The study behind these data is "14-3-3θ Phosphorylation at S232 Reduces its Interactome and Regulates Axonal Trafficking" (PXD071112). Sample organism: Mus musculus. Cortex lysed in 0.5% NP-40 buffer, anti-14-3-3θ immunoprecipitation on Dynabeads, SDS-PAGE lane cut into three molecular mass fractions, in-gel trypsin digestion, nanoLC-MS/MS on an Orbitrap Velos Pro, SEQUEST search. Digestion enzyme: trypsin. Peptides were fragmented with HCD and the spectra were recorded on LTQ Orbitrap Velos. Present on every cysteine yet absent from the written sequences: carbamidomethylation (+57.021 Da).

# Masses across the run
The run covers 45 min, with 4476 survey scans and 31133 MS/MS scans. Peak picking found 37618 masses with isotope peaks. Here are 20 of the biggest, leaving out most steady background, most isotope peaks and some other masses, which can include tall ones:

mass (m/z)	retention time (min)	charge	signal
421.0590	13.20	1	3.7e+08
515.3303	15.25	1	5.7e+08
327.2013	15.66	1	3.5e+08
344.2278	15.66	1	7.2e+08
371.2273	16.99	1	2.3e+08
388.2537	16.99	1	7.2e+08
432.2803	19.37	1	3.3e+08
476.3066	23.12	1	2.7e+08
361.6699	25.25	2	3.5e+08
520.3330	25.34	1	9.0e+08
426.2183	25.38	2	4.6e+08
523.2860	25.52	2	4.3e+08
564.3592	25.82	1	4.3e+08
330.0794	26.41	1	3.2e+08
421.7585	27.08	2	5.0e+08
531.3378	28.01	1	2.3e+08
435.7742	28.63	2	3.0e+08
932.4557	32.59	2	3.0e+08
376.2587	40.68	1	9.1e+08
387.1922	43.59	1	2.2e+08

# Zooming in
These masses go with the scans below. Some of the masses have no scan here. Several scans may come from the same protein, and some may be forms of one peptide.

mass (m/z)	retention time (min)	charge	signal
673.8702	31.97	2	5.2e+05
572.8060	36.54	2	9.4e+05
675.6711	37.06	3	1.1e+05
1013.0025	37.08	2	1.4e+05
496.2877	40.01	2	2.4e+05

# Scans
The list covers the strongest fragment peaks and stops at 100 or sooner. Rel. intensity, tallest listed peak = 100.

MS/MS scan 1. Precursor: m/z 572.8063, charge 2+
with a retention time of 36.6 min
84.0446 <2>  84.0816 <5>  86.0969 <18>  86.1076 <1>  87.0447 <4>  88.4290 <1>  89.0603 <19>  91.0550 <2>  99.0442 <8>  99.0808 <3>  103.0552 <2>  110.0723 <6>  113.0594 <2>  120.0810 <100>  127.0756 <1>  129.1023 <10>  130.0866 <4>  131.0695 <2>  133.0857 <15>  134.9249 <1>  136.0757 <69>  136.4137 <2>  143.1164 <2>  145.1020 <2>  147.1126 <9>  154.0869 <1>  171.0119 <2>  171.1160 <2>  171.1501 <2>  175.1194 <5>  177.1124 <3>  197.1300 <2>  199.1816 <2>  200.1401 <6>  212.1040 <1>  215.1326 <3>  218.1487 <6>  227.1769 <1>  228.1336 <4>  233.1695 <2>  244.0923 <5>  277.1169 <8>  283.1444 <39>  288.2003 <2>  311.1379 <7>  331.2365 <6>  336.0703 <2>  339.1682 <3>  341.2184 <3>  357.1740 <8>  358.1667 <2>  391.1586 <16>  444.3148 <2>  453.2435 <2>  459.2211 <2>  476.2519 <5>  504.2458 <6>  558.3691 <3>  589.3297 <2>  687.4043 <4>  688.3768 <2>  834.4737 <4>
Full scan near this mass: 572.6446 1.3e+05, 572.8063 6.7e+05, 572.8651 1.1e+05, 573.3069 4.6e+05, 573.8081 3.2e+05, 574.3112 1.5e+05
Call: FYFENLLAK
Match probability: 0.99
Next best: none
Assignments: 120.08 is immonium F; 136.08 is immonium Y; 283.14 is a2; 86.10 is immonium L/I; 391.16 is internal FEN; 129.10 is y1-H2O; 147.11 is y1; 357.17 is internal ENL; 277.12 is internal FE; 311.14 is b2; 331.24 is y3; 218.15 is y2; 504.25 is internal FENL; 200.14 is y2-H2O; 84.08 is immonium K-NH3; 244.09 is internal EN; 228.13 is internal NL; 687.40 is y6; 834.47 is y7; 130.09 is y1-NH3; 339.17 is internal ENL-H2O; 558.37 is y5; 341.22 is internal NLL; 199.18 is internal LL-CO; 444.31 is y4; 84.04 is immonium E-H2O; 227.18 is internal LL

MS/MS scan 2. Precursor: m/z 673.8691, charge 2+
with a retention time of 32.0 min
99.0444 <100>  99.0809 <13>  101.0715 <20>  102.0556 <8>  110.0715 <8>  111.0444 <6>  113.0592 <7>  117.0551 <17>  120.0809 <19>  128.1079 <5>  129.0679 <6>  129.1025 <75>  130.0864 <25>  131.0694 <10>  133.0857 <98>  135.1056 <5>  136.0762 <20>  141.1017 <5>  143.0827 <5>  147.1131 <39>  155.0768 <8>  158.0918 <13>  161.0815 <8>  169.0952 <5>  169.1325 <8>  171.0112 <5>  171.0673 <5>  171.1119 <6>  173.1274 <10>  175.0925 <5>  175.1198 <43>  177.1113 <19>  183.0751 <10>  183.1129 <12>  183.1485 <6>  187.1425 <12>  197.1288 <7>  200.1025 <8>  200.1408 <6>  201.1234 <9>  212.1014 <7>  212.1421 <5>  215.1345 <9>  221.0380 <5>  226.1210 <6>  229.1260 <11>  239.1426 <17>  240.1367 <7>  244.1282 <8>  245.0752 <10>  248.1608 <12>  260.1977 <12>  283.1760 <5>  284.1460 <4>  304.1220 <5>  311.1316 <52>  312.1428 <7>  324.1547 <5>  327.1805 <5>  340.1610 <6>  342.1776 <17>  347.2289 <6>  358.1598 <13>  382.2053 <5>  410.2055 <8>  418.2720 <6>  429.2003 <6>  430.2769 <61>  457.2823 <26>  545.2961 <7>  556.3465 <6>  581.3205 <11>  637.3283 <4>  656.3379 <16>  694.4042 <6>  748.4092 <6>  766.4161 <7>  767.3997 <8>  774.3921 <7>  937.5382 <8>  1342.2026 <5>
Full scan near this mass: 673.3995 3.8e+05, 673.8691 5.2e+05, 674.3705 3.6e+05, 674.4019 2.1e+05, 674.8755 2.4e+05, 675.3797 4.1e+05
Call: [Gln->pyro-Glu]-QAQVDKLYASLK
Match probability: 0.99
Next best: none
Assignments: 129.10 is y1-H2O; 311.13 is b3; 147.11 is y1; 130.09 is y1-NH3; 101.07 is immonium Q; 136.08 is immonium Y; 260.20 is y2; 581.32 is y5; 183.08 is b2; 410.21 is b4; 937.54 is y8; 766.42 is b7; 347.23 is y3; 694.40 is y6; 748.41 is b7-H2O; 418.27 is y4

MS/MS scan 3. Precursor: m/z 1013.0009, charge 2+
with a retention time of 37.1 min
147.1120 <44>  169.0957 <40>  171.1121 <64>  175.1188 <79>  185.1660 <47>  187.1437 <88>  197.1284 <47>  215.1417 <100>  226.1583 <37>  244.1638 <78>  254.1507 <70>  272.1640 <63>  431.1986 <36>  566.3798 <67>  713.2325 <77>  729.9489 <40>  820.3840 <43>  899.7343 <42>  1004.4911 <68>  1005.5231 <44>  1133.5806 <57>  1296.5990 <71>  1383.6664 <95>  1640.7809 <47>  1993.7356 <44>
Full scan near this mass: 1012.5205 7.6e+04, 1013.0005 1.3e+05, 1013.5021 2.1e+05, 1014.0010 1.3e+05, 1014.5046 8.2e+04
Call: VATLEQSYEALCELAATR
Match probability: 0.90
Next best: none
Assignments: 215.14 is internal TL; 1383.67 is y12; 187.14 is internal TL-CO; 175.12 is y1; 244.16 is a3; 254.15 is b3-H2O; 1004.49 is precursor-NH3(2+); 171.11 is b2; 272.16 is b3; 1133.58 is y10; 1640.78 is y14; 197.13 is internal TL-H2O; 820.38 is y7

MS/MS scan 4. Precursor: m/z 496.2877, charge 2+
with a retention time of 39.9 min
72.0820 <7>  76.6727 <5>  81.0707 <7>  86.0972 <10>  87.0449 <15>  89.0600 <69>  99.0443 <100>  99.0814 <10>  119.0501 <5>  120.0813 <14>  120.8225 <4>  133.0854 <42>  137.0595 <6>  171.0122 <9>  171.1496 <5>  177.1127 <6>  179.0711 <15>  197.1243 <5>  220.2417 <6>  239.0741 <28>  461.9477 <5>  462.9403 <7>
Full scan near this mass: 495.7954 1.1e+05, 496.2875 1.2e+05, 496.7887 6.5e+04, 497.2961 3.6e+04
Call: no peptide assigned

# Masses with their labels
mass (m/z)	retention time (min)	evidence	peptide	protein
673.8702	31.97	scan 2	[Gln->pyro-Glu]-QAQVDKLYASLK	Sptbn2
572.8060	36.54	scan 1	FYFENLLAK	Camk2b
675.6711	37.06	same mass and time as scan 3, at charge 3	VATLEQSYEALCELAATR	Sptbn2
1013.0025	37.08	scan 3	VATLEQSYEALCELAATR	Sptbn2
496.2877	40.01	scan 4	no label	-

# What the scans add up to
- Scans 2 and 3: 2 peptides of Spectrin beta chain (Sptbn2, Q68FG2). These scans cover residues 616-633 and 1669-1680 of its 2388 residues.